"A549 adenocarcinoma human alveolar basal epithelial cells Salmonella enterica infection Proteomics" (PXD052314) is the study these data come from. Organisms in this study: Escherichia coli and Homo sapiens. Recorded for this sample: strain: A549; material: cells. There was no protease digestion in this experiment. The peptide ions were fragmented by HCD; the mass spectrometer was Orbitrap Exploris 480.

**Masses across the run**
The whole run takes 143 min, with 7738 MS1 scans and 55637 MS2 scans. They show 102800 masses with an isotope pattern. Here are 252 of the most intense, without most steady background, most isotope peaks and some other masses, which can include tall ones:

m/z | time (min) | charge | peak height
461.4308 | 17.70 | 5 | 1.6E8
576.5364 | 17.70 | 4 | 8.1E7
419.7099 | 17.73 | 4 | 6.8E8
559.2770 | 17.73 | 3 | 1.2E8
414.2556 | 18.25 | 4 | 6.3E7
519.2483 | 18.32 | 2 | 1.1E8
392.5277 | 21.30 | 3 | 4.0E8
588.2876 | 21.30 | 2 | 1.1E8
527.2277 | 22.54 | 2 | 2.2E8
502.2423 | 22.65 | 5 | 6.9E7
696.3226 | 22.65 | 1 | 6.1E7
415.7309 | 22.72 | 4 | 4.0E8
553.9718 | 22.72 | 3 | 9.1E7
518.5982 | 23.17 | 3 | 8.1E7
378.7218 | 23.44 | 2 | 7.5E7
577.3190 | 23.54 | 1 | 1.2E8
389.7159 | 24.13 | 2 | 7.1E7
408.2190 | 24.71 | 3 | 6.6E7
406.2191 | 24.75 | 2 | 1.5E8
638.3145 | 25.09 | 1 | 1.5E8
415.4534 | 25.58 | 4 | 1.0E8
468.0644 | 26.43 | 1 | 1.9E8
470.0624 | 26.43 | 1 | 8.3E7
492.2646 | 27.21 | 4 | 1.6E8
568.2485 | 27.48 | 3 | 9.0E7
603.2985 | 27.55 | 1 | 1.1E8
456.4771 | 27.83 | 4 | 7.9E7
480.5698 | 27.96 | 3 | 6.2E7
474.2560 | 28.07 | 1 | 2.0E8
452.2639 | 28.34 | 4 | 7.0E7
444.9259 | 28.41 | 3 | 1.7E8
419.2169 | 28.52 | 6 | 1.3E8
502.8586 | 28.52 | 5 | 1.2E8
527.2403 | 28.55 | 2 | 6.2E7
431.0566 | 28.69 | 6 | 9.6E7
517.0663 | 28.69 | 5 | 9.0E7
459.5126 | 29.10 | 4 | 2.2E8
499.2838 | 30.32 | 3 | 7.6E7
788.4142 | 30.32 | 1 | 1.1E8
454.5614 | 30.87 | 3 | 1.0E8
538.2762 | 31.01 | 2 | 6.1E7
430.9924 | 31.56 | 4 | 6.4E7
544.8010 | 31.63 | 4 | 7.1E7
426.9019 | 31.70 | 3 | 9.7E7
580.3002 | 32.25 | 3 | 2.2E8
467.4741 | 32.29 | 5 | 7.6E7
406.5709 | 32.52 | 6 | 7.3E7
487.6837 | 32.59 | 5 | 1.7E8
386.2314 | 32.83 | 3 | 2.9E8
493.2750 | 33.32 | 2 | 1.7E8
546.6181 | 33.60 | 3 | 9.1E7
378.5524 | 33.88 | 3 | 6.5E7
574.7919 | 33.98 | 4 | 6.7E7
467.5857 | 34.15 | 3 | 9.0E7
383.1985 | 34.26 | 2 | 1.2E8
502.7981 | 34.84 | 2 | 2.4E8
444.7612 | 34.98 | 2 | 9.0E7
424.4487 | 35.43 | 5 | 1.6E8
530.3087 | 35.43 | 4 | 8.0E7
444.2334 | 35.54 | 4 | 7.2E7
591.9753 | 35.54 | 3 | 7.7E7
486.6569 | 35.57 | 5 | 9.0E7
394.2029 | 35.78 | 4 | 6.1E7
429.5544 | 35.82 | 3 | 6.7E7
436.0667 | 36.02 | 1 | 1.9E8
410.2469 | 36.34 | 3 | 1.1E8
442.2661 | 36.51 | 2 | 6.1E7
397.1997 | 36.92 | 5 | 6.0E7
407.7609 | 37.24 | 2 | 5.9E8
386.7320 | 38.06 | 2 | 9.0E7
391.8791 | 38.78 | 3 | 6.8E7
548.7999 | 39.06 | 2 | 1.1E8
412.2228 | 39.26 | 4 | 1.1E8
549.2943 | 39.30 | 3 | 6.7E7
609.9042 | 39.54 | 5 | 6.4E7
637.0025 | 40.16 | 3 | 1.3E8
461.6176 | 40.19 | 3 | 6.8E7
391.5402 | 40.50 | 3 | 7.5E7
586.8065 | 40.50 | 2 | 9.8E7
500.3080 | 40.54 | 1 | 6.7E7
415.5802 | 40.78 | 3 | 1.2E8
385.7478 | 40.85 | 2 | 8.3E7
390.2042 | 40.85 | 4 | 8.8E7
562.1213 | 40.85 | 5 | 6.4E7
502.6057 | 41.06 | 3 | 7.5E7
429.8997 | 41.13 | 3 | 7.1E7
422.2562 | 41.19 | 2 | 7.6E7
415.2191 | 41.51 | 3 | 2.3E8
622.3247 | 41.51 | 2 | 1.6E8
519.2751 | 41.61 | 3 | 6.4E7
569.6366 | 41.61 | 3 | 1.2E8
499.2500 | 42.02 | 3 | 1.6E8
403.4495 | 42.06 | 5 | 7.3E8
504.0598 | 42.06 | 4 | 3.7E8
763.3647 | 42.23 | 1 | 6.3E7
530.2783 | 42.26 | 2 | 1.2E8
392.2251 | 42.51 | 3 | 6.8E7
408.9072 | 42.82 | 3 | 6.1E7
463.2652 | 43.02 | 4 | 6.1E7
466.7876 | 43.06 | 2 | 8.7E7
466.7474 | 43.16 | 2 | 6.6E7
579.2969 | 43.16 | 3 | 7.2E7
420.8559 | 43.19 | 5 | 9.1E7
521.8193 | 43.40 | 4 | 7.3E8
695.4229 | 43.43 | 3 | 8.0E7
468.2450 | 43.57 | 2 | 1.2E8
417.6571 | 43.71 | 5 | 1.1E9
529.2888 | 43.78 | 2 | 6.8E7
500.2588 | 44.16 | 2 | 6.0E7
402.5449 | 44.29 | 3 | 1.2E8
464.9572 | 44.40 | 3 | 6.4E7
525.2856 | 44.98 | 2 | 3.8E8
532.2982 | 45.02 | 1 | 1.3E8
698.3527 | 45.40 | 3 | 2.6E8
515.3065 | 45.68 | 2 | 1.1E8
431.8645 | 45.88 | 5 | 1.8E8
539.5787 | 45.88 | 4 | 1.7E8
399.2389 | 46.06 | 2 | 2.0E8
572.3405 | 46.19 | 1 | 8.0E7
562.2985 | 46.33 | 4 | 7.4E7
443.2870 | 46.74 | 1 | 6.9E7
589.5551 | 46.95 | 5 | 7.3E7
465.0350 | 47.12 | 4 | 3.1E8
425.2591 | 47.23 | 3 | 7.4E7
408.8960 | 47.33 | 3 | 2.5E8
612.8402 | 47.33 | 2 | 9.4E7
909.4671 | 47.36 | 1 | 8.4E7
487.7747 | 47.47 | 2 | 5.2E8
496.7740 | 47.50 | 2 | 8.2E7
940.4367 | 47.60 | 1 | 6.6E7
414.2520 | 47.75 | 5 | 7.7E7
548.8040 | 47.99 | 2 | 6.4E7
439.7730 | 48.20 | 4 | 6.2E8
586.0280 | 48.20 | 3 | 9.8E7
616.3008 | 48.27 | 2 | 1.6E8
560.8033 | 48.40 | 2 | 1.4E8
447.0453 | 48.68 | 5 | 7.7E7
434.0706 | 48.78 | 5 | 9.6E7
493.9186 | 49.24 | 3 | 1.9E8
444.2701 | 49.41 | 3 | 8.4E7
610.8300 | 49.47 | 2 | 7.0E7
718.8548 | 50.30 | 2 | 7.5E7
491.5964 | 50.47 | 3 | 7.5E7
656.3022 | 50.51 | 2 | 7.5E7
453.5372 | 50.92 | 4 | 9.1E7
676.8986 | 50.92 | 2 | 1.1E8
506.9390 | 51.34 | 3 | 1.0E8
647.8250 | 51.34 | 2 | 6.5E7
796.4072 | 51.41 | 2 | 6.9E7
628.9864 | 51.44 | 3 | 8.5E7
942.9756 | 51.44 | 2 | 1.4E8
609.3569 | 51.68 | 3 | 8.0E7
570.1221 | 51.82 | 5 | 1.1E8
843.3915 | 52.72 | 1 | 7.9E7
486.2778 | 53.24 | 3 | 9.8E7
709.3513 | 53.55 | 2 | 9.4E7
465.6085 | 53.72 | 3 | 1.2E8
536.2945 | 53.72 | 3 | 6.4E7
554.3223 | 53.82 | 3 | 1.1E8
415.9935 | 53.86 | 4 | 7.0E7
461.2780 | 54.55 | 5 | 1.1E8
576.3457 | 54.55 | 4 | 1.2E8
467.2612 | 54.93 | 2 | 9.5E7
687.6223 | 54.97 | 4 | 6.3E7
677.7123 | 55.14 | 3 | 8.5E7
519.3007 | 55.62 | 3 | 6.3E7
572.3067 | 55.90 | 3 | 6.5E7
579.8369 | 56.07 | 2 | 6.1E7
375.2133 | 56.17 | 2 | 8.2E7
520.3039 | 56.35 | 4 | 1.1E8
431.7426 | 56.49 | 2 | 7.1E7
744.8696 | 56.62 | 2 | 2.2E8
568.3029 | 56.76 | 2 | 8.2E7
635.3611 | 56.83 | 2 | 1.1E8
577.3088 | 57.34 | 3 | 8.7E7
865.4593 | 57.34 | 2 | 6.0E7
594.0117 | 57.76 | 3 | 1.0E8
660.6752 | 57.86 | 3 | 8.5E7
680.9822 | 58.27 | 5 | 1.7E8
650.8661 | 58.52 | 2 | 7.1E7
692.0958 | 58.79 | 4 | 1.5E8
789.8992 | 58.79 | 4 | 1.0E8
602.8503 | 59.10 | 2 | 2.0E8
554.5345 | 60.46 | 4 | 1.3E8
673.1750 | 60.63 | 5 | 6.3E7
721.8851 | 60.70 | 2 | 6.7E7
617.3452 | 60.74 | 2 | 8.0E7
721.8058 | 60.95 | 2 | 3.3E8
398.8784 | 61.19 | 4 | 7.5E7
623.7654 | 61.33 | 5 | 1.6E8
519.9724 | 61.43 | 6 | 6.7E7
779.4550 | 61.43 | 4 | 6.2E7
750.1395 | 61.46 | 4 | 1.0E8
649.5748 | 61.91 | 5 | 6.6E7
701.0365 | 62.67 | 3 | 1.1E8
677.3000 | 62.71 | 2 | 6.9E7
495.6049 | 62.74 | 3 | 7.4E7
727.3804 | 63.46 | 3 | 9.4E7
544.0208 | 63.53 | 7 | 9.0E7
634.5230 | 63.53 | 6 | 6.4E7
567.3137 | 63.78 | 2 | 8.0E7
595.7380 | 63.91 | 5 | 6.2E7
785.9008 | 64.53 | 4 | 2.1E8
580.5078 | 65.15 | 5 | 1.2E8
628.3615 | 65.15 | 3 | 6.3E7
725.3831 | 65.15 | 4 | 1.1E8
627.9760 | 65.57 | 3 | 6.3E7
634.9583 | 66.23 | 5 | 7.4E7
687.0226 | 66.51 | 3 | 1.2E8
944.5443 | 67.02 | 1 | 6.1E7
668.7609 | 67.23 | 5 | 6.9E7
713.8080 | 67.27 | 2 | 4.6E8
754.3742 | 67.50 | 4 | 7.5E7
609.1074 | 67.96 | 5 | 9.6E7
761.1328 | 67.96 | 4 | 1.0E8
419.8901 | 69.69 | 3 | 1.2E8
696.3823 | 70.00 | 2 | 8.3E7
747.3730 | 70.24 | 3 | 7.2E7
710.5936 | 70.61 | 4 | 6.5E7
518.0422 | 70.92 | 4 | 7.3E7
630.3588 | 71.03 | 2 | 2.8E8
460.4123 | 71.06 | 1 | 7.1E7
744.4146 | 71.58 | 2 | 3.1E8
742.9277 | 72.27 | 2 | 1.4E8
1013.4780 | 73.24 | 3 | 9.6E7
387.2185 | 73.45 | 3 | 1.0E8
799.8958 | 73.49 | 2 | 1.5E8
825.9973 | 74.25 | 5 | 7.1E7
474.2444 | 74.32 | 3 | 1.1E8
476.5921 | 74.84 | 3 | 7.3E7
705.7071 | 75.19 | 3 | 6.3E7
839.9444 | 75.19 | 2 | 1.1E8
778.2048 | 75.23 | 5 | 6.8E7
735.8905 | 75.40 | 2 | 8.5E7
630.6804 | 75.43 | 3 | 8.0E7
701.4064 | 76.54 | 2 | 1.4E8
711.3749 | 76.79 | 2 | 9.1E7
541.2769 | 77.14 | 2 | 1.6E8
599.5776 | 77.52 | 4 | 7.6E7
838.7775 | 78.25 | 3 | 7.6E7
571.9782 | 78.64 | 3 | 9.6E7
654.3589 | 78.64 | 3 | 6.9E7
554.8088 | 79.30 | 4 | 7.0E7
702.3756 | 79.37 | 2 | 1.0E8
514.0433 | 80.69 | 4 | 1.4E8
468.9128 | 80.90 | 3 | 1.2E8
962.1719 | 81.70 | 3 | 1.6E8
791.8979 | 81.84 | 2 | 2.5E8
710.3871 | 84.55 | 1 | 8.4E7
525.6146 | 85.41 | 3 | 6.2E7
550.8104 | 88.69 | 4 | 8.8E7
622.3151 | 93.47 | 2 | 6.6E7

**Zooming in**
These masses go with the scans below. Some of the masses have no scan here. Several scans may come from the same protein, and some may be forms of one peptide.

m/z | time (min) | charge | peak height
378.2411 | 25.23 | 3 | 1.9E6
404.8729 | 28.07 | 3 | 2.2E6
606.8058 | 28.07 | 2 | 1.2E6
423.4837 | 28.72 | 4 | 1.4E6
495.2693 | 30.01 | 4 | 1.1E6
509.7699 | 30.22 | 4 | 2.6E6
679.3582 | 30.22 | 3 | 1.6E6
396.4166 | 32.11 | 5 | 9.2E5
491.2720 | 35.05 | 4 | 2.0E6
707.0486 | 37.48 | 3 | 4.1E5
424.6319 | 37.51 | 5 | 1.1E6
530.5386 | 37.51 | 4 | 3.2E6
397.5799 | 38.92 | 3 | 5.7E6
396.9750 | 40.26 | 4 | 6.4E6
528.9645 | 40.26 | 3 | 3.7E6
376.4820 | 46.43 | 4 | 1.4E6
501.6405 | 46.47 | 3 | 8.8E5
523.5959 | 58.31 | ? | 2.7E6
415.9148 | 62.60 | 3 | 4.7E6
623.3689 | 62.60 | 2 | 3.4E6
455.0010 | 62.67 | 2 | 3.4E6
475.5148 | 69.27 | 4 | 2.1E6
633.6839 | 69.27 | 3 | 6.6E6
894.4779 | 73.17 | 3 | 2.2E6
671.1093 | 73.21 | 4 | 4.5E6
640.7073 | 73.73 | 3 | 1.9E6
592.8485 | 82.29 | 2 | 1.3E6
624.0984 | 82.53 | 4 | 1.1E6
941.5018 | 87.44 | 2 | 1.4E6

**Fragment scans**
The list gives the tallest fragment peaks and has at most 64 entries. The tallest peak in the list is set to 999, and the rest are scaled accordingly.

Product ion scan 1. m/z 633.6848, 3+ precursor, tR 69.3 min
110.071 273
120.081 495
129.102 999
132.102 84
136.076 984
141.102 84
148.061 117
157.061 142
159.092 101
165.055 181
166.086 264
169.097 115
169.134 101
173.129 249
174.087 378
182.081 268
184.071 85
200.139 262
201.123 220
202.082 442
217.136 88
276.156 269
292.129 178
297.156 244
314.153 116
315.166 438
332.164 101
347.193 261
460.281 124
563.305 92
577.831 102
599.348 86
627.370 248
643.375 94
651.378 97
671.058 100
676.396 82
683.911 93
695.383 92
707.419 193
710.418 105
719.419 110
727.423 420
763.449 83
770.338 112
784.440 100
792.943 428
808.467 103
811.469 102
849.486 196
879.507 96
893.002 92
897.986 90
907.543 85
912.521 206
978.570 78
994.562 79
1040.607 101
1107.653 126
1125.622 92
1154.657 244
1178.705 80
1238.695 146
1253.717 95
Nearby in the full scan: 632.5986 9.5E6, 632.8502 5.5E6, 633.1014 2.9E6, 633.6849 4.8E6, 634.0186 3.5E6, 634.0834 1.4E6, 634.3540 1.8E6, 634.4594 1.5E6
Ions assigned: 110.071 H immonium; 148.061 y1; 173.129 int(SL-CO); 174.087 a2; 184.071 b2-H2O; 200.139 int(AK); 201.123 int(SL); 202.082 b2; 276.156 y2; 297.156 b3-H2O; 314.153 int(SLM-H2O); 315.166 b3; 332.164 int(SLM); 347.193 y3; 460.281 y4; 577.831 y10 2+; 627.370 y11 2+; 683.911 y12 2+; 710.418 y6; 727.423 y13 2+; 792.943 y14 2+; 811.469 y7; 849.486 y15 2+; 893.002 y16 2+; 912.521 y8; 1040.607 y9; 1154.657 y10; 1253.717 y11
Proposed peptide: NSLMSLVNKTTHLIAKE - 99%

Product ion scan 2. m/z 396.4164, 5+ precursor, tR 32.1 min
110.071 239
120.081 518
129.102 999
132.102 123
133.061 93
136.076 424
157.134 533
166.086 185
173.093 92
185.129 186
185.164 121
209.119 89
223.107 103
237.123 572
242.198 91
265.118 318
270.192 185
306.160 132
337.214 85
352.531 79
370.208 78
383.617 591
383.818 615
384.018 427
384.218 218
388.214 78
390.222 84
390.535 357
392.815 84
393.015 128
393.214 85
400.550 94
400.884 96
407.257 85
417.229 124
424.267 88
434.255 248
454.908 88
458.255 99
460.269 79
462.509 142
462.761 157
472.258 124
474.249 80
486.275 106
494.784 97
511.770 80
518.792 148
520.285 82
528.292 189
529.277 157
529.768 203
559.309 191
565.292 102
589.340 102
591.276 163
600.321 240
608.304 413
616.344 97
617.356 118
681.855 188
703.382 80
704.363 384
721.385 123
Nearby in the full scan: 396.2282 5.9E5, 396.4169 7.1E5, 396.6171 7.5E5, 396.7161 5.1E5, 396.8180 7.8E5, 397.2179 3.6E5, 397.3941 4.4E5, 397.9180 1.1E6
Ions assigned: 136.076 Y immonium; 209.119 b3 2+; 242.198 a2; 270.192 b2; 306.160 y2; 383.617 prec-CH4SO 5+; 383.818 prec-CH4SO 5+ 13C; 384.018 prec-CH4SO 5+ 13C2; 384.218 prec-CH4SO 5+ 13C3; 392.815 prec-H2O 5+; 393.015 prec-NH3 5+; 393.214 prec-NH3 5+ 13C; 400.550 b9 3+; 400.884 b9 3+ 13C; 417.229 b3; 424.267 b4-CH4SO; 434.255 y3; 454.908 y10 3+; 518.792 y8 2+; 565.292 y4; 600.321 b9 2+; 681.855 y10 2+
Proposed peptide: RIM[Oxidation]AKYYTRITMKRM - 99%

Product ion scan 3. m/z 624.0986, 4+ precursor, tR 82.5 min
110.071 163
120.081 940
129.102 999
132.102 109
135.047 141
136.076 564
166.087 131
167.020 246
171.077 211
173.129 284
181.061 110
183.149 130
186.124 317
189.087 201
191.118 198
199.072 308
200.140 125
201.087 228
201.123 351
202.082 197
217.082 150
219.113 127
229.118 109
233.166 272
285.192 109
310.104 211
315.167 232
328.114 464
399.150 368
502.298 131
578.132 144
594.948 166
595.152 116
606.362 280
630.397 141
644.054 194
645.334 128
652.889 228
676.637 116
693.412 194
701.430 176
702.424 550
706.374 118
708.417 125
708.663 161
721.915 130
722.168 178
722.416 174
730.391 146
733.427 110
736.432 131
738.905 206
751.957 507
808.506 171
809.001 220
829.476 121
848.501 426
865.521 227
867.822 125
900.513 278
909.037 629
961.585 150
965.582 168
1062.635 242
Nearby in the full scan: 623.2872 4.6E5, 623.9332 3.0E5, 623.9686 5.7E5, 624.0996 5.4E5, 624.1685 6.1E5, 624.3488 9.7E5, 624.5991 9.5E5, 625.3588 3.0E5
Ions assigned: 120.081 F immonium; 132.102 y1; 173.129 int(LS-CO); 189.087 a2; 191.118 int(AF-CO); 199.072 b2-H2O; 200.140 int(AK); 201.087 int(EA); 201.123 int(LS); 202.082 int(SN); 217.082 b2; 219.113 int(AF); 315.167 int(LSN); 328.114 b3-H2O; 399.150 b4-H2O; 502.298 y4; 606.362 y16 3+; 630.397 y5; 644.054 y17 3+; 652.889 y11 2+; 693.412 y12-H2O 2+; 701.430 y6; 702.424 y12 2+; 751.957 y13 2+; 808.506 y14 2+; 809.001 y14 2+ 13C; 848.501 y7; 865.521 y15 2+; 909.037 y16 2+; 961.585 y8; 965.582 y17 2+; 1062.635 y9
Proposed peptide: ESEAFLSNLVVNKTIFAKVDRL - 99%

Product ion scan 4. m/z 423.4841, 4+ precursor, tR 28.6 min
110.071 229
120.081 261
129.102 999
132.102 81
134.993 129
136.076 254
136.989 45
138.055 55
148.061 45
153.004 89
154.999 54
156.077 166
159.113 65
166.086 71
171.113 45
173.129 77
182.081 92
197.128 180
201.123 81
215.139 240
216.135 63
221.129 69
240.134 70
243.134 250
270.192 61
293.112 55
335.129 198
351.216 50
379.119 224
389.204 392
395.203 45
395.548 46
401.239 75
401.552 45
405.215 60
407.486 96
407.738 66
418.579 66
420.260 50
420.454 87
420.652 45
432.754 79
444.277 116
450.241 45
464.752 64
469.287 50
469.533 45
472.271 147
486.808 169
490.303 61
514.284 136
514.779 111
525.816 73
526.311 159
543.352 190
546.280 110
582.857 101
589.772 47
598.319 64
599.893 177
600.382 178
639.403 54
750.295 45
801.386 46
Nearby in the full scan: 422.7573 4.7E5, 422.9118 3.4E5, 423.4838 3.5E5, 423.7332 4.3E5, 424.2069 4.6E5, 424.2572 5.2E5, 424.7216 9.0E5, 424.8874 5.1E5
Ions assigned: 129.102 y1-H2O; 136.076 Y immonium; 201.123 b3 2+; 270.192 b2; 395.203 y3; 401.239 b3; 407.486 prec-CH4SO 4+; 407.738 prec-CH4SO 4+ 13C; 432.754 y7-CH4SO 2+; 444.277 a4; 464.752 y7 2+; 472.271 b4; 514.284 b8 2+; 546.280 y8 2+; 600.382 y5-CH4SO
Proposed peptide: RIMAKYYTRITM[Oxidation]K - 90%

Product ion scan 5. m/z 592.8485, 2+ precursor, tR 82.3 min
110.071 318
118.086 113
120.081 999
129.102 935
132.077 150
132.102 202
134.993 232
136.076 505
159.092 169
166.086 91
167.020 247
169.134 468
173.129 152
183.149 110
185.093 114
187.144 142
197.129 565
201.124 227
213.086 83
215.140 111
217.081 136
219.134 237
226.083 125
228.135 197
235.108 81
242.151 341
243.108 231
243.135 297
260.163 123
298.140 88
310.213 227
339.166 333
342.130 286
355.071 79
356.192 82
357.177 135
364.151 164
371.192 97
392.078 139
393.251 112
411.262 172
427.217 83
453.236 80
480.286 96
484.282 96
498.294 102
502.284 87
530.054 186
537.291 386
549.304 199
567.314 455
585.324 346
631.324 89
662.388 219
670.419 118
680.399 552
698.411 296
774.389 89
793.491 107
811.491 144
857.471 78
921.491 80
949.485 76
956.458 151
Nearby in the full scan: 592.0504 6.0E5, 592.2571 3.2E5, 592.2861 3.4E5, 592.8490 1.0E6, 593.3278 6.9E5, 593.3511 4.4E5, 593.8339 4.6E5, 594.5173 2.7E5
Ions assigned: 132.102 y1; 169.134 a2; 197.129 b2; 242.151 y2-H2O; 243.135 y2-NH3; 260.163 y2; 310.213 b3; 356.192 y3-H2O; 357.177 y3-NH3; 393.251 b4-H2O; 411.262 b4; 480.286 b5-H2O; 498.294 b5; 567.314 b6-H2O; 585.324 b6; 670.419 a7; 680.399 b7-H2O; 698.411 b7; 793.491 b8-H2O; 811.491 b8; 857.471 y8-H2O
Proposed peptide: PVLTSSILNQL - 99%

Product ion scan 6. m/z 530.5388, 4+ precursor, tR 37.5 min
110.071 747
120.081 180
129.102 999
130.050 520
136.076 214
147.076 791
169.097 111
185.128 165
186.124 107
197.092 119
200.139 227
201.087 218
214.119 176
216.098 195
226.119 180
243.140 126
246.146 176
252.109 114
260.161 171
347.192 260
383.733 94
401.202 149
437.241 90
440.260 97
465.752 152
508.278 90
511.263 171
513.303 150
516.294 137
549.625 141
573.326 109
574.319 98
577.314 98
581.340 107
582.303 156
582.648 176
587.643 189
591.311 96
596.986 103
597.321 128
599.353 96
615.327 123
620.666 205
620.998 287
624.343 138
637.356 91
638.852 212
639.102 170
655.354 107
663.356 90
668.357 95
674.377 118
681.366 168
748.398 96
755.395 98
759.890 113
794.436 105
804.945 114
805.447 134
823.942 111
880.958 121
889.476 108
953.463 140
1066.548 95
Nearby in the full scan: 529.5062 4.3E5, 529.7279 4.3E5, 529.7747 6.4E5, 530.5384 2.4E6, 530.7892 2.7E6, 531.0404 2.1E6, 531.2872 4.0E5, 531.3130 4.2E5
Ions assigned: 110.071 H immonium; 130.050 y1-NH3; 147.076 y1; 186.124 a2; 197.092 b2-NH3; 214.119 b2; 260.161 y2; 511.263 y4; 582.648 b15 3+; 620.666 b16 3+; 620.998 b16 3+ 13C; 624.343 y5; 663.356 y11 2+; 674.377 b12-NH3 2+; 681.366 b6; 748.398 b13 2+; 755.395 y6; 794.436 b7; 804.945 b14 2+; 805.447 b14 2+ 13C; 880.958 y15-NH3 2+; 889.476 y15 2+
Proposed peptide: VNKTTHLIAKEEMIHNLQ - 99%

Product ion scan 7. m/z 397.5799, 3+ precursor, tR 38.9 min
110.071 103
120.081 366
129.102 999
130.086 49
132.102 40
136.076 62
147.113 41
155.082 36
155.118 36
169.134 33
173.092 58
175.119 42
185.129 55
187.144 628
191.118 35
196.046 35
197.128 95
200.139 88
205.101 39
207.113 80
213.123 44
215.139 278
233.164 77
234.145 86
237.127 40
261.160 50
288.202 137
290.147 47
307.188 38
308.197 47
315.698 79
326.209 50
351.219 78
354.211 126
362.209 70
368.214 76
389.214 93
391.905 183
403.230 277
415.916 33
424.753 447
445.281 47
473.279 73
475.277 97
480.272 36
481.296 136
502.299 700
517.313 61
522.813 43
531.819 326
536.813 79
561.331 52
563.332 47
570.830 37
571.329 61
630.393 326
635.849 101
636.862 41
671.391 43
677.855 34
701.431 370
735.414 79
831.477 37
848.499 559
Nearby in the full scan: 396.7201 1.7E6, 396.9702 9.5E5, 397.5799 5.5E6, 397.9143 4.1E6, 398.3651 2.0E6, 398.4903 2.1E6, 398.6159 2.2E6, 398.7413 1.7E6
Against scan 3, the neutral mass is about 1302.65 Da lighter. The peaks in common include that scan's y1, y4, y5, y6 and y7.
Ions assigned: 120.081 F immonium; 132.102 y1; 187.144 int(TI-CO); 197.128 int(TI-H2O); 200.139 int(AK); 213.123 b2-NH3; 215.139 int(TI); 233.164 int(IF-CO); 261.160 int(IF); 288.202 y2; 307.188 y5-NH3 2+; 315.698 y5 2+; 326.209 b3-NH3; 351.219 y6 2+; 362.209 int(TIF); 391.905 prec-NH3 3+; 403.230 y3; 424.753 y7 2+; 473.279 b4-NH3; 481.296 y8 2+; 502.299 y4; 522.813 y9-H2O 2+; 531.819 y9 2+; 630.393 y5; 701.431 y6; 831.477 y7-NH3; 848.499 y7
Proposed peptide: KTIFAKVDRL - 99%

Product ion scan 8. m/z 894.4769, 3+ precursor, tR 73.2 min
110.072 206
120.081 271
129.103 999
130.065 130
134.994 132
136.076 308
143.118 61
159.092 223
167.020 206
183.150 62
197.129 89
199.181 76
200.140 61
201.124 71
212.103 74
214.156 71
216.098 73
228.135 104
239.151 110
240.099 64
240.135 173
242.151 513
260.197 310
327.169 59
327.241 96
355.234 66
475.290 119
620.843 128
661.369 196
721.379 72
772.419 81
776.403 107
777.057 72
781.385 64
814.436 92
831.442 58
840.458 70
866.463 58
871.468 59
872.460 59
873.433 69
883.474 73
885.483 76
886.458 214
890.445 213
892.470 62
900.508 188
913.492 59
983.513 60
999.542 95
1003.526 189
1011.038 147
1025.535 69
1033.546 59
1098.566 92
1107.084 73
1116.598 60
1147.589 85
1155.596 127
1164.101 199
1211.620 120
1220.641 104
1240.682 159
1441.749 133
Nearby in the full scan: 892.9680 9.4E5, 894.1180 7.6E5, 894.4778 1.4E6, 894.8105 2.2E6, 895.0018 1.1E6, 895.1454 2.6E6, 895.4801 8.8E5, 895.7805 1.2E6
Ions assigned: 120.081 F immonium; 159.092 W immonium; 200.140 int(IN-CO); 212.103 int(PN); 214.156 a3; 216.098 int(SQ); 228.135 int(IN); 242.151 b3; 260.197 y2; 327.241 a4; 355.234 b4; 475.290 y4; 620.843 b11 2+; 661.369 y5; 721.379 y12 2+; 776.403 y6; 831.442 b15-NH3 2+; 883.474 b8-NH3; 890.445 y7; 900.508 b8; 1003.526 y8; 1011.038 b18 2+; 1033.546 y17 2+; 1098.566 y18-NH3 2+; 1107.084 y18 2+; 1116.598 y9; 1147.589 b20 2+; 1155.596 y19-NH3 2+; 1164.101 y19 2+; 1211.620 b21 2+; 1220.641 y20 2+; 1240.682 b11; 1441.749 y12
Proposed peptide: AGIINFQRPKDPNNLLNDWSQKL - 99%

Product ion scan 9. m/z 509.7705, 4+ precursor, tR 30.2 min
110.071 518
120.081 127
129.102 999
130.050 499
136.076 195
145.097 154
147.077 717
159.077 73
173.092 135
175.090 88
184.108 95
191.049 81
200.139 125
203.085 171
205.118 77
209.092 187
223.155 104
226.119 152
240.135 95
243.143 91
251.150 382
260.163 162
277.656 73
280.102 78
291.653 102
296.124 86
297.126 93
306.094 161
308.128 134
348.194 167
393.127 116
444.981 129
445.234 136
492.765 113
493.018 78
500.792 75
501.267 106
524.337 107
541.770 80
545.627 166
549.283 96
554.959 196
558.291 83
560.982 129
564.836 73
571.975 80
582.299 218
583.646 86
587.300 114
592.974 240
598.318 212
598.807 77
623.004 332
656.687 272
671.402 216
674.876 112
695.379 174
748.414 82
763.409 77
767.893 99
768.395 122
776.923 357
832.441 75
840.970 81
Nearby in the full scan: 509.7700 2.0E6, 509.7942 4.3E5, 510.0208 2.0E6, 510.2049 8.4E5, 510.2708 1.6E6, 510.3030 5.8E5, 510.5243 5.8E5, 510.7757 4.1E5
Relative to scan 6, this peptide measures about 83.07 Da lighter. The peaks in common include scan 6's y1 and y2. Moved by the same mass, divided by the ion's charge: that scan's b14 2+ to 763.409 (b13 2+ here), b15 3+ to 554.959 (b14 3+ here), b16 3+ to 592.974 (b15 3+ here).
Ions assigned: 110.071 H immonium; 130.050 y1-NH3; 147.077 y1; 226.119 b2-NH3; 243.143 b2; 260.163 y2; 291.653 b5 2+; 348.194 b6 2+; 445.234 b4; 554.959 b14 3+; 582.299 b5; 592.974 b15 3+; 695.379 b6; 763.409 b13 2+
Proposed peptide: NKTTHLIAKEEM[Oxidation]IHNLQ - 95%

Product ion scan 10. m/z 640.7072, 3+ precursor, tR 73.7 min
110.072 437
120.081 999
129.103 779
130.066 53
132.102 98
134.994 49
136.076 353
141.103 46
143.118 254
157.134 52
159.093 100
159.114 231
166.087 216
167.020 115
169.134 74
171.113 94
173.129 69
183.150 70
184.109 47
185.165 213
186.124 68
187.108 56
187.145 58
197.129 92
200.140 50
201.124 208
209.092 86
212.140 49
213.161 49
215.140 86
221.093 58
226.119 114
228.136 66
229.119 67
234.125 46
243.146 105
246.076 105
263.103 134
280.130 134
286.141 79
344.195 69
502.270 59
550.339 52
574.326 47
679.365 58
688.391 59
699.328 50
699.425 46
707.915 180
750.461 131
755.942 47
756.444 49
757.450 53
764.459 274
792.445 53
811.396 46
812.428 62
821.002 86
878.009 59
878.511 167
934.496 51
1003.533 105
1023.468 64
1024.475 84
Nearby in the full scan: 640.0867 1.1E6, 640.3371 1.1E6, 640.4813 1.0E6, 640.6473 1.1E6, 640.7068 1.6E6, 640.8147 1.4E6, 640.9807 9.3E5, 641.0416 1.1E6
Ions assigned: 120.081 F immonium; 166.087 y1; 226.119 b2-NH3; 243.146 b2; 263.103 y2-NH3; 280.130 y2; 344.195 b3; 707.915 b13 2+; 755.942 b14-NH3 2+; 756.444 b14-NH3 2+ 13C; 764.459 b14 2+; 821.002 b15 2+
Proposed peptide: NKTIFAKVDRLAGIINF - 90%

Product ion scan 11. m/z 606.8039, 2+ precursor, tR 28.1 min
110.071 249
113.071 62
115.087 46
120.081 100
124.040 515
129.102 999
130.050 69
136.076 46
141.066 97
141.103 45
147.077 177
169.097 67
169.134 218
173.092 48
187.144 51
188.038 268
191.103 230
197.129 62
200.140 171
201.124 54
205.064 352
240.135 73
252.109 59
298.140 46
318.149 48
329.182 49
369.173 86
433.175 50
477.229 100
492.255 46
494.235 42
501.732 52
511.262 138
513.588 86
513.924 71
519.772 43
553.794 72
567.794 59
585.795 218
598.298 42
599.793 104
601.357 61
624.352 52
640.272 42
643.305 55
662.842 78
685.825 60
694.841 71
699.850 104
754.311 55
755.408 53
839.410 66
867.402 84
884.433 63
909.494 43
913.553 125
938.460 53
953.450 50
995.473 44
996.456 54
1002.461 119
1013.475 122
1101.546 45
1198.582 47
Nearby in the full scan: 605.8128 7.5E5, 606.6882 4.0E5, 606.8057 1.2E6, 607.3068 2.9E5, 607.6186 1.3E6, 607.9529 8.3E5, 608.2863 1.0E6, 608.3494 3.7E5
Compared with scan 6, the neutral mass is about 906.53 Da lighter. Shared peaks include that scan's y1, y4 and y5.
Ions assigned: 110.071 H immonium; 130.050 y1-NH3; 147.077 y1; 200.140 b2; 329.182 b3; 477.229 b8 2+; 494.235 y4-NH3; 511.262 y4; 598.298 prec-NH3 2+; 624.352 y5; 839.410 b7; 867.402 y7-NH3; 884.433 y7; 953.450 b8; 995.473 y8-H2O; 996.456 y8-NH3; 1013.475 y8
Proposed peptide: AKEEMIHNLQ - 99%

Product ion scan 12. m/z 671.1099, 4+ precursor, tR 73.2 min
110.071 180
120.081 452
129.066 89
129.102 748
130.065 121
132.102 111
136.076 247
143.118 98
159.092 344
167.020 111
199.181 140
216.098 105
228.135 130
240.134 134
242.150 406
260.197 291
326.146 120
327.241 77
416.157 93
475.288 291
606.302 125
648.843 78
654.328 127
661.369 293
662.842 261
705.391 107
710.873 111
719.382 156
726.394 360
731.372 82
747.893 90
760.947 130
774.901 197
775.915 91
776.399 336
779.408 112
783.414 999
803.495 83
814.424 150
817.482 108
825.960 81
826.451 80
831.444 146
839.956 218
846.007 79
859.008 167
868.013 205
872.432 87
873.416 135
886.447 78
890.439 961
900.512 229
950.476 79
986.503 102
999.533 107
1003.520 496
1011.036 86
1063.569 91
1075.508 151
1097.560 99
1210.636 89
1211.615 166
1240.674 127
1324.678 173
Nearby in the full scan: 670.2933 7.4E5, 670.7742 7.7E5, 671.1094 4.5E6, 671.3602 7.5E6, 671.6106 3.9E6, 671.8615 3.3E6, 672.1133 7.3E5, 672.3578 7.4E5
The same neutral mass as scan 8, in a different charge state and at about the same time. Shared peaks include that scan's b18 2+, b21 2+, y2, y4, y5, y6, y7 and y8.
Ions assigned: 120.081 F immonium; 129.066 b2; 132.102 y1; 159.092 W immonium; 216.098 int(SQ); 228.135 int(IN); 242.150 b3; 260.197 y2; 326.146 int(PNN); 416.157 int(NDW); 475.288 y4; 661.369 y5; 726.394 b13 2+; 774.901 b14-NH3 2+; 776.399 y6; 783.414 b14 2+; 831.444 b15-NH3 2+; 839.956 b15 2+; 872.432 y7-H2O; 873.416 y7-NH3; 890.439 y7; 900.512 b8; 986.503 y8-NH3; 1003.520 y8; 1011.036 b18 2+; 1211.615 b21 2+; 1240.674 b11
Proposed peptide: AGIINFQRPKDPNNLLNDWSQKL - 99%

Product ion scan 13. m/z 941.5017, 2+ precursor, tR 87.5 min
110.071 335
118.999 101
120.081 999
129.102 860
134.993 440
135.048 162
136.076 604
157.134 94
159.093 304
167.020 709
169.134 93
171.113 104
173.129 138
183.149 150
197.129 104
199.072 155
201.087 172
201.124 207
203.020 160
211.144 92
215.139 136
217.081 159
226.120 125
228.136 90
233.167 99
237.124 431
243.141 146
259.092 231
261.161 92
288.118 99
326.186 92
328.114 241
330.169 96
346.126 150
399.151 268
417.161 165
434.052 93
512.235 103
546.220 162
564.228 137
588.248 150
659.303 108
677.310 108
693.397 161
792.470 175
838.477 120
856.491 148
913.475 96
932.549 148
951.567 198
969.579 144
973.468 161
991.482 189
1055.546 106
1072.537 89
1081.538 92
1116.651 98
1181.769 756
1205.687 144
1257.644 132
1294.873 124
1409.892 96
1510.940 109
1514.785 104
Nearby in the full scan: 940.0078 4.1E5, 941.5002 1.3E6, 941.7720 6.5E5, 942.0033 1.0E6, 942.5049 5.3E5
Ions assigned: 120.081 F immonium; 199.072 b2-H2O; 217.081 b2; 237.124 y2; 288.118 int(SEA); 328.114 b3-H2O; 346.126 b3; 399.151 b4-H2O; 417.161 b4; 546.220 b5-H2O; 564.228 b5; 659.303 b6-H2O; 677.310 b6; 693.397 y6; 792.470 y7; 973.468 b9-H2O; 991.482 b9; 1072.537 b10-H2O; 1205.687 y11; 1514.785 b14-H2O
Proposed peptide: ESEAFLSNLVVNKTIFA - 99%

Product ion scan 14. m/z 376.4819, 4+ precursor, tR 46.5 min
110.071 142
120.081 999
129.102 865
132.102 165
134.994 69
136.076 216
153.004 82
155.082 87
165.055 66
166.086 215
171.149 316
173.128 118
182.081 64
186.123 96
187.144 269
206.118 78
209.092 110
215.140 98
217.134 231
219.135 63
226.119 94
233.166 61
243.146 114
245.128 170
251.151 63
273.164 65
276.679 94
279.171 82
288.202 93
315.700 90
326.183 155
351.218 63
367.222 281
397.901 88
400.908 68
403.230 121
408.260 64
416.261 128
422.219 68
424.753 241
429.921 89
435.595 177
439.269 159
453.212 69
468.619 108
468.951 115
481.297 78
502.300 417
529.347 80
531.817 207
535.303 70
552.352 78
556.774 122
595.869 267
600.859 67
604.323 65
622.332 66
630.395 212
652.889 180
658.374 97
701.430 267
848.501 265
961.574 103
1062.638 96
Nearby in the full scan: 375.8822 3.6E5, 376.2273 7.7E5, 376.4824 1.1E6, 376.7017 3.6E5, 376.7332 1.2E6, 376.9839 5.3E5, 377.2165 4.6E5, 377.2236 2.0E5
Relative to scan 7, the neutral mass is about 312.18 Da heavier. Shared peaks include scan 7's y5, y5 2+, y6, y6 2+, y7, y7 2+, y8 2+ and y9 2+.
Ions assigned: 120.081 F immonium; 132.102 y1; 171.149 a2; 187.144 int(TI-CO); 215.140 int(TI); 243.146 int(NK); 288.202 y2; 315.700 y5 2+; 351.218 y6 2+; 403.230 y3; 424.753 y7 2+; 435.595 y11 3+; 468.619 y12 3+; 468.951 y12 3+ 13C; 481.297 y8 2+; 502.300 y4; 531.817 y9 2+; 595.869 y10 2+; 630.395 y5; 652.889 y11 2+; 701.430 y6; 848.501 y7; 961.574 y8; 1062.638 y9
Proposed peptide: VVNKTIFAKVDRL - 99%

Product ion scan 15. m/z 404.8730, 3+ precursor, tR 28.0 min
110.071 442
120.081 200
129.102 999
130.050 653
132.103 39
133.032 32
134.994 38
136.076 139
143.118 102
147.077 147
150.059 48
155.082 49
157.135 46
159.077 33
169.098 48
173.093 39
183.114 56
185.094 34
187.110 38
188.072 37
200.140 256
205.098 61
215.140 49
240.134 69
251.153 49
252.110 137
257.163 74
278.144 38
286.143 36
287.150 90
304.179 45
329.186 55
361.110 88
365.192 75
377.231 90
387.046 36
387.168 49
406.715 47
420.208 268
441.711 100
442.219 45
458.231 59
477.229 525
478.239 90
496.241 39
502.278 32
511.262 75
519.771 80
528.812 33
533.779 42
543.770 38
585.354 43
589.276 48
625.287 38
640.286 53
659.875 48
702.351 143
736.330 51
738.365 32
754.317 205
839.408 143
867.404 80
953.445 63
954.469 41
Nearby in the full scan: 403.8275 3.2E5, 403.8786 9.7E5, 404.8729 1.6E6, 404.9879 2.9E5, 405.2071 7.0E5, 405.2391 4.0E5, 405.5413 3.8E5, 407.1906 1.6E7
The same neutral mass as scan 11, at another charge and at about the same time. Recurring here: scan 11's b2, b3, b7, b8, b8 2+, y1 and y4.
Ions assigned: 110.071 H immonium; 130.050 y1-NH3; 147.077 y1; 183.114 b2-NH3; 200.140 b2; 252.110 int(HN); 329.186 b3; 365.192 int(IHN); 420.208 b7 2+; 477.229 b8 2+; 511.262 y4; 702.351 b6; 738.365 y6-NH3; 839.408 b7; 867.404 y7-NH3; 953.445 b8
Proposed peptide: AKEEMIHNLQ - 99%

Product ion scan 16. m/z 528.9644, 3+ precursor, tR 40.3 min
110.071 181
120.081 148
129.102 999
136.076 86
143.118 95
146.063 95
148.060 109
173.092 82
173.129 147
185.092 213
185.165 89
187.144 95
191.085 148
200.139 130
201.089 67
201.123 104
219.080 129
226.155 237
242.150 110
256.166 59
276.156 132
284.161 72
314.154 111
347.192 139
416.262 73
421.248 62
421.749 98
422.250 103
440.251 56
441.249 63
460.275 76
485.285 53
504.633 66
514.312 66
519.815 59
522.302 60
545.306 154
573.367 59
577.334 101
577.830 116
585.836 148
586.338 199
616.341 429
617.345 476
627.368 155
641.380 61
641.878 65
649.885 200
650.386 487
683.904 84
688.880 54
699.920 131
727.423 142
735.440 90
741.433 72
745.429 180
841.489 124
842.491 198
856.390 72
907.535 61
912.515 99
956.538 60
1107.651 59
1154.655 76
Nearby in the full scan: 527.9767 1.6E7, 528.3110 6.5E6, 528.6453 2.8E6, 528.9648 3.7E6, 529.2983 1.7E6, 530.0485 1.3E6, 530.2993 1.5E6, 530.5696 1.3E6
Against scan 1, the neutral mass is about 314.16 Da lighter. Recurring here: scan 1's y3, y4, y8, y10, y10 2+, y11 2+, y12 2+ and y13 2+.
Ions assigned: 110.071 H immonium; 148.060 y1; 191.085 a2; 219.080 b2; 276.156 y2; 314.154 b3-H2O; 347.192 y3; 460.275 y4; 485.285 y13 3+; 573.367 y5; 577.830 y10 2+; 627.368 y11 2+; 683.904 y12 2+; 727.423 y13 2+; 912.515 y8; 1154.655 y10
Proposed peptide: MSLVNKTTHLIAKE - 99%

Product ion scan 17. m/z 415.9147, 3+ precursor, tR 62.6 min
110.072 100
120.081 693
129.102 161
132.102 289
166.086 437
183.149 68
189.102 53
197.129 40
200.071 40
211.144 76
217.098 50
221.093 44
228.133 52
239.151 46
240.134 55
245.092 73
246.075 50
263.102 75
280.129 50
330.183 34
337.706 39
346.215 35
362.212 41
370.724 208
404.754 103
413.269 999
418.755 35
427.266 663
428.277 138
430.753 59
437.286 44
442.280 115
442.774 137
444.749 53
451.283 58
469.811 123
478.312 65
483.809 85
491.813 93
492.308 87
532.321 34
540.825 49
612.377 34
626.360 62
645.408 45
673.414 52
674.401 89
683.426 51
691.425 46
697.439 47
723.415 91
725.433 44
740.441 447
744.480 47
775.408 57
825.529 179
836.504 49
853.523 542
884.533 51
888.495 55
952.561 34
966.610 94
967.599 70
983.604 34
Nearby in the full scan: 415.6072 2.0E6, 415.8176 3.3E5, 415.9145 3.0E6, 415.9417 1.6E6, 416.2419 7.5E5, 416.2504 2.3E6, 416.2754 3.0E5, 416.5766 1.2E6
Against scan 10, the neutral mass is about 674.38 Da lighter. Shared peaks include that scan's y1 and y2. Shifted by that mass, divided by the ion's charge: that scan's b13 2+ to 370.724 (b7 2+ here), b14 2+ to 427.266 (b8 2+ here), b15 2+ to 483.809 (b9 2+ here).
Ions assigned: 120.081 F immonium; 166.086 y1; 211.144 b2-NH3; 228.133 int(IN); 263.102 y2-NH3; 280.129 y2; 362.212 b7-NH3 2+; 370.724 b7 2+; 418.755 b8-NH3 2+; 427.266 b8 2+; 483.809 b9 2+; 532.321 b10-NH3 2+; 540.825 b10 2+; 612.377 b5; 683.426 b6; 723.415 b7-NH3; 740.441 b7; 825.529 a8; 836.504 b8-NH3; 853.523 b8; 966.610 b9
Proposed peptide: KVDRLAGIINF - 99%

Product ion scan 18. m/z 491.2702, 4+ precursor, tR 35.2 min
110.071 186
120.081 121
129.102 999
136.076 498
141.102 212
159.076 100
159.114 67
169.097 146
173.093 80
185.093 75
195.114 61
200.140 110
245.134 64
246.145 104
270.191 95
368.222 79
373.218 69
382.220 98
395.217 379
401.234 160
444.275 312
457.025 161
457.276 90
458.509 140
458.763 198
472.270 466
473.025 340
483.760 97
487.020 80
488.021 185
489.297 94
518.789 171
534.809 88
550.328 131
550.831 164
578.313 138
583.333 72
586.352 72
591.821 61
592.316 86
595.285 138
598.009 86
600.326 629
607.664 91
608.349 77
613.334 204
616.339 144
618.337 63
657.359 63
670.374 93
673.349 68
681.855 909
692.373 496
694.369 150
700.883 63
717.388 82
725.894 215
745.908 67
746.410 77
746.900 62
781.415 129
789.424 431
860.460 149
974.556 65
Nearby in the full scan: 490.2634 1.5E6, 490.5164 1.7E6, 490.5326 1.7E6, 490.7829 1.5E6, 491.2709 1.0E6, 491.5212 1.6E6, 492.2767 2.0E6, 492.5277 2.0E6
Against scan 2, the neutral mass is about 15.99 Da lighter. The peaks in common include scan 2's b2, y8 2+ and y10 2+. Shifted by that mass, divided by the ion's charge: that scan's b3 to 401.234, b9 2+ to 592.316, b9 3+ to 395.217.
Ions assigned: 136.076 Y immonium; 270.191 b2; 373.218 b6-H2O 2+; 382.220 b6 2+; 395.217 b9 3+; 401.234 b3; 444.275 a4; 472.270 b4; 487.020 prec-NH3 4+; 518.789 y8 2+; 583.333 b5-NH3; 591.821 y9-NH3 2+; 592.316 b9 2+; 600.326 y9 2+; 673.349 y10-NH3 2+; 681.855 y10 2+; 745.908 y11 2+; 746.410 b6-NH3; 781.415 y12 2+
Proposed peptide: RIMAKYYTRITMKRM - 99%

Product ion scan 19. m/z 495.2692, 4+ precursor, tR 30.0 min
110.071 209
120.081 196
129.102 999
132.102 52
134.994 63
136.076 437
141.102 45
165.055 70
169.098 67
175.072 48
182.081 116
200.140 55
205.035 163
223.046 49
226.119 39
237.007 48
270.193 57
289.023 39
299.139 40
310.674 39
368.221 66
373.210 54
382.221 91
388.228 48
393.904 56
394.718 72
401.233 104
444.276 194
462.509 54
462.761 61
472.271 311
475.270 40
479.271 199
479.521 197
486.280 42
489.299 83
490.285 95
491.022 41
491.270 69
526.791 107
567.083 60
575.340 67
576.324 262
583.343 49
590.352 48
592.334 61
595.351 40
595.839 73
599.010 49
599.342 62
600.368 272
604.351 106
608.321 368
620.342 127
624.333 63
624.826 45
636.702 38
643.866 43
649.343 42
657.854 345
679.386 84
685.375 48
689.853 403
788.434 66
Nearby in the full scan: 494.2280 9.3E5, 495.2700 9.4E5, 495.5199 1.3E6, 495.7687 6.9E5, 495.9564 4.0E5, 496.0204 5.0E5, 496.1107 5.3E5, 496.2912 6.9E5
Compared with scan 18, the neutral mass is about 16.00 Da heavier. The peaks in common include that scan's b2, b3, b4 and b6 2+. Moved by the same mass, divided by the ion's charge: scan 18's y8 2+ to 526.791, y9 2+ to 608.321, y10 2+ to 689.853.
Ions assigned: 136.076 Y immonium; 270.193 b2; 373.210 b6-H2O 2+; 382.221 b6 2+; 401.233 b3; 444.276 a4; 472.271 b4; 479.271 prec-CH4SO 4+; 479.521 prec-CH4SO 4+ 13C; 491.022 prec-NH3 4+; 491.270 prec-NH3 4+ 13C; 526.791 y8 2+; 576.324 y9-CH4SO 2+; 583.343 b5-NH3; 592.334 b9 2+; 600.368 b5; 608.321 y9 2+; 657.854 y10-CH4SO 2+; 689.853 y10 2+
Proposed peptide: RIMAKYYTRITM[Oxidation]KRM - 70% or RIMAKYYTRITMKRM[Oxidation] - 25%
The doubt is over which residue is modified.

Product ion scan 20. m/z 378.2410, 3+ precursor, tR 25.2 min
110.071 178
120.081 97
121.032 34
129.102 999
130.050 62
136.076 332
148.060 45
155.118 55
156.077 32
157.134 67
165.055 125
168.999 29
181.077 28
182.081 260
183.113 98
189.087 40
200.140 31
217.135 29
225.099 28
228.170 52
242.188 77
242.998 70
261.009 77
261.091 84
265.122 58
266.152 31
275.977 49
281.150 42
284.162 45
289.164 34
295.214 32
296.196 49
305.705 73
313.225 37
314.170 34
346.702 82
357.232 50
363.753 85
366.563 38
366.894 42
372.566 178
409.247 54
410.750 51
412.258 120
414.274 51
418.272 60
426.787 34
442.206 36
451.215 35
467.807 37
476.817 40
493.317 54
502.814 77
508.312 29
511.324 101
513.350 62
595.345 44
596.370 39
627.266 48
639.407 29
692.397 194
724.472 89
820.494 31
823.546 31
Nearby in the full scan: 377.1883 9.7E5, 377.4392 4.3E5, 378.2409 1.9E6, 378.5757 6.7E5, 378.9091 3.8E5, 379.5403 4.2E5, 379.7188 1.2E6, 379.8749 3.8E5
Ions assigned: 136.076 Y immonium; 182.081 y1; 183.113 b2-NH3; 200.140 b2; 266.152 int(PSV-H2O); 281.150 y2; 284.162 int(PSV); 295.214 b3-H2O; 296.196 b3-NH3; 313.225 b3; 346.702 y6 2+; 372.566 prec-NH3 3+; 409.247 y3; 410.750 y7 2+; 412.258 int(KPSV); 414.274 int(SVKV); 418.272 b8-NH3 2+; 426.787 b8 2+; 467.807 b9-NH3 2+; 502.814 y9 2+; 508.312 y4; 511.324 int(PSVKV); 595.345 y5; 692.397 y6; 724.472 b7; 820.494 y7
Proposed peptide: KALKPSVKVY - 99%

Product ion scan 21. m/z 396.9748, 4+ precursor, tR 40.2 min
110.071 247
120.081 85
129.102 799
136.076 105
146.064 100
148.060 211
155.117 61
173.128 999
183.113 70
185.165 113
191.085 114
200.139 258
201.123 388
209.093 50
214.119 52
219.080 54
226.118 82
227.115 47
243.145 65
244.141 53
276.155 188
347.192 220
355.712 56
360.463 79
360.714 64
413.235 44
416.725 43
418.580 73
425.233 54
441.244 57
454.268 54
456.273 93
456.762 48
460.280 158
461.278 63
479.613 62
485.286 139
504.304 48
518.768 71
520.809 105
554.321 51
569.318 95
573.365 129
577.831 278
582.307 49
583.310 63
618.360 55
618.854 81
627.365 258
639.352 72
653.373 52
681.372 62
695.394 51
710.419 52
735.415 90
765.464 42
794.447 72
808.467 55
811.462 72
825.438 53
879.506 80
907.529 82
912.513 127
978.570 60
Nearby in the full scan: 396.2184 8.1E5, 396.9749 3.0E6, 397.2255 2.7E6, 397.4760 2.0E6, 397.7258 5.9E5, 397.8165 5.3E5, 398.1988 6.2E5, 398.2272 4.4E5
Same neutral mass as scan 16, at another charge and at about the same time. Shared peaks include scan 16's y2, y3, y4, y5, y8, y10 2+, y11 2+ and y13 3+.
Ions assigned: 110.071 H immonium; 148.060 y1; 191.085 a2; 219.080 b2; 276.155 y2; 347.192 y3; 355.712 y6 2+; 418.580 y11 3+; 456.273 y12 3+; 456.762 y8 2+; 460.280 y4; 485.286 y13 3+; 520.809 y9 2+; 569.318 y10-NH3 2+; 573.365 y5; 577.831 y10 2+; 618.360 y11-H2O 2+; 618.854 y11-NH3 2+; 627.365 y11 2+; 710.419 y6; 794.447 y7-NH3; 811.462 y7; 912.513 y8
Proposed peptide: MSLVNKTTHLIAKE - 99%

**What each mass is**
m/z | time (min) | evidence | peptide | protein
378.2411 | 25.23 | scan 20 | KALKPSVKVY | SRR
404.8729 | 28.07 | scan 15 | AKEEMIHNLQ | PSMD12
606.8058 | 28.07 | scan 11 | AKEEMIHNLQ | PSMD12
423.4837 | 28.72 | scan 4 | RIMAKYYTRITM[Oxidation]K | PSMD12
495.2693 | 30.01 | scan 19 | RIMAKYYTRITM[Oxidation]KRM (site uncertain) | PSMD12
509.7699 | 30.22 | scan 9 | NKTTHLIAKEEM[Oxidation]IHNLQ | PSMD12
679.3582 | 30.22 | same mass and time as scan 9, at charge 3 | NKTTHLIAKEEM[Oxidation]IHNLQ | PSMD12
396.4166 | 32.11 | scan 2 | RIM[Oxidation]AKYYTRITMKRM | PSMD12
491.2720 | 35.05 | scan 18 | RIMAKYYTRITMKRM | PSMD12
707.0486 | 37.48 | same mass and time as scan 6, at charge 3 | VNKTTHLIAKEEMIHNLQ | PSMD12
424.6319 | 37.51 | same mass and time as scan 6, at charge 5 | VNKTTHLIAKEEMIHNLQ | PSMD12
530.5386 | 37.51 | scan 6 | VNKTTHLIAKEEMIHNLQ | PSMD12
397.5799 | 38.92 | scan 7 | KTIFAKVDRL | PSMD12
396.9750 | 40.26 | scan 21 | MSLVNKTTHLIAKE | PSMD12
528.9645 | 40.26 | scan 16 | MSLVNKTTHLIAKE | PSMD12
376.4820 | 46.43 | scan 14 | VVNKTIFAKVDRL | PSMD12
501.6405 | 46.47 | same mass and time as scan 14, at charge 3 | VVNKTIFAKVDRL | PSMD12
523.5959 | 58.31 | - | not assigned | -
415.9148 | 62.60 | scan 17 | KVDRLAGIINF | PSMD12
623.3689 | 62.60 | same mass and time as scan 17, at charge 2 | KVDRLAGIINF | PSMD12
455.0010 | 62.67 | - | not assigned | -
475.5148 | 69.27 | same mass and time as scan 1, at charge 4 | NSLMSLVNKTTHLIAKE | PSMD12
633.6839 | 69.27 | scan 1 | NSLMSLVNKTTHLIAKE | PSMD12
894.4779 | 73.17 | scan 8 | AGIINFQRPKDPNNLLNDWSQKL | PSMD12
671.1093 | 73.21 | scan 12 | AGIINFQRPKDPNNLLNDWSQKL | PSMD12
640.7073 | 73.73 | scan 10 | NKTIFAKVDRLAGIINF | PSMD12
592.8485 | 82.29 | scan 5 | PVLTSSILNQL | SRR
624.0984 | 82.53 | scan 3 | ESEAFLSNLVVNKTIFAKVDRL | PSMD12
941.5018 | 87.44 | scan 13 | ESEAFLSNLVVNKTIFA | PSMD12

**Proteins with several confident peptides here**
- Scans 1, 2, 3, 4, 6, 7, 8, 9, 10, 11, 12, 13, 14, 15, 16, 17, 18, 19 and 21: 14 peptides of 26S proteasome non-ATPase regulatory subunit 12 (PSMD12, O00232). These scans cover residues 364-378 and 388-456 of its 456 residues.
- Scans 5 and 20: 2 peptides of Serine racemase (SRR, Q9GZT4). These scans cover residues 27-37 and 198-207 of its 340 residues.